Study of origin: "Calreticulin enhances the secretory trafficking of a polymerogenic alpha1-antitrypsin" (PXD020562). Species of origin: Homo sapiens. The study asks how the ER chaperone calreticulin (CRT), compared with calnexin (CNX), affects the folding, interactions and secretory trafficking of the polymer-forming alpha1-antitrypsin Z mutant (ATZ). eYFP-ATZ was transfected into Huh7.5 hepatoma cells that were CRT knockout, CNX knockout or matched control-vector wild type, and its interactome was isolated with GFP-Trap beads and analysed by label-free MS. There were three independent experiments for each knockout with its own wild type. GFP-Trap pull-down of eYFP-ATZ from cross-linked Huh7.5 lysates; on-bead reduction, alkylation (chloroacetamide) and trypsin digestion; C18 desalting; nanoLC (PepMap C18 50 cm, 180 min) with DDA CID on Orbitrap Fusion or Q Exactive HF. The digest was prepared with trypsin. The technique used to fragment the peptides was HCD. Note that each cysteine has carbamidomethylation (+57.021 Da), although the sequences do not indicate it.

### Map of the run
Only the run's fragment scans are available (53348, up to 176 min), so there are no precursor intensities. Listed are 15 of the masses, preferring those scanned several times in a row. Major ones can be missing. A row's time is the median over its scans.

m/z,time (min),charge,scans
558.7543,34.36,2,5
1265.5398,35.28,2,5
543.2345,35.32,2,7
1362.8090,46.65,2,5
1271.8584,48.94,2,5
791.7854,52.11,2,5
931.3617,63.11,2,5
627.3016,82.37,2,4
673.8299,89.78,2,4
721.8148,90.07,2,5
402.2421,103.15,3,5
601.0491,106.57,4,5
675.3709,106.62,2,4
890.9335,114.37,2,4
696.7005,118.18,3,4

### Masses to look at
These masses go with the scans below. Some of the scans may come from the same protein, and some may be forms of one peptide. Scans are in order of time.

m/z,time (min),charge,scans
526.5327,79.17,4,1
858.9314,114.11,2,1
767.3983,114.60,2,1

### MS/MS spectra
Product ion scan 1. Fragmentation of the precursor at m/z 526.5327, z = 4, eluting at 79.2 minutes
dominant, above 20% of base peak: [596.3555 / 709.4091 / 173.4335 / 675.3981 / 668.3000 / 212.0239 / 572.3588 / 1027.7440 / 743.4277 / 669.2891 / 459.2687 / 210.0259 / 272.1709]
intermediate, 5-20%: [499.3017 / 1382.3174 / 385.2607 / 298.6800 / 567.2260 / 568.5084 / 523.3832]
Top hit: QKENADPRPPVQFPNLPR
Assignment confidence: 90%
Protein: Protein DDI1 homolog 2 (DDI2, Q5TDH0)
Fragment assignments:
- 272.1709: y2
- 298.6800: y5^2+
- 385.2607: y3
- 499.3017: y4
- 596.3555: y5
- 668.3000: b6-18
- 669.2891: b6-17
- 675.3981: int. PRPPVQ
- 709.4091: y12^2+
- 743.4277: y6

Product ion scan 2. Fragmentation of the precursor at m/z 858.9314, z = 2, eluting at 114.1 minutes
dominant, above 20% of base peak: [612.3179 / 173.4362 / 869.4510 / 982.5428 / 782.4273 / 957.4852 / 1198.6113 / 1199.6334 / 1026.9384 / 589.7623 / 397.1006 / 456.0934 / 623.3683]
Top hit: GFLNSSELSGLPAGPDR
Assignment confidence: 90%
Protein: Elongation factor Ts, mitochondrial (TSFM, P43897)
Fragment assignments:
- 612.3179: y6
- 782.4273: y8
- 869.4510: y9
- 982.5428: y10
- 1198.6113: y12

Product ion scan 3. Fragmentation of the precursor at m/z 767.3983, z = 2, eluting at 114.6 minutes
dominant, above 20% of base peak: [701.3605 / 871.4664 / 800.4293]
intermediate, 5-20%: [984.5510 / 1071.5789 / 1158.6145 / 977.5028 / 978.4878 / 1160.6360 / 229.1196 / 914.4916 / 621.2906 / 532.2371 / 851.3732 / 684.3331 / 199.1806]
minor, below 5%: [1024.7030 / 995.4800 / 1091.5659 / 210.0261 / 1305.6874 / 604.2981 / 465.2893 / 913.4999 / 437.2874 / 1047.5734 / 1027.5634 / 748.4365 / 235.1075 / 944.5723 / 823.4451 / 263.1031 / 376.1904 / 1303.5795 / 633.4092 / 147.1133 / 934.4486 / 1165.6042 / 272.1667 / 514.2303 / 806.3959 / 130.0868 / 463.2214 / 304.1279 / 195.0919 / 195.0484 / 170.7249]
Top hit: IDFSSIAVPGTSSPR
Assignment confidence: 99%
Protein: Protein DDI1 homolog 2 (DDI2, Q5TDH0)
Fragment assignments:
- 229.1196: b2
- 235.1075: int. FS
- 263.1031: int. DF
- 376.1904: b3
- 463.2214: b4
- 532.2371: b5-18
- 684.3331: y7-17
- 701.3605: y7
- 800.4293: y8
- 871.4664: y9
- 984.5510: y10
- 1071.5789: y11
- 1158.6145: y12
- 1305.6874: y13

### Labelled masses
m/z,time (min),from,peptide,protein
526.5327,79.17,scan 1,QKENADPRPPVQFPNLPR,DDI2
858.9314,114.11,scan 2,GFLNSSELSGLPAGPDR,TSFM
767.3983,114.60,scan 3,IDFSSIAVPGTSSPR,DDI2

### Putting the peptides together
- Scans 1 and 3: 2 peptides of Protein DDI1 homolog 2 (DDI2, Q5TDH0). These scans cover residues 76-108 of its 399 residues.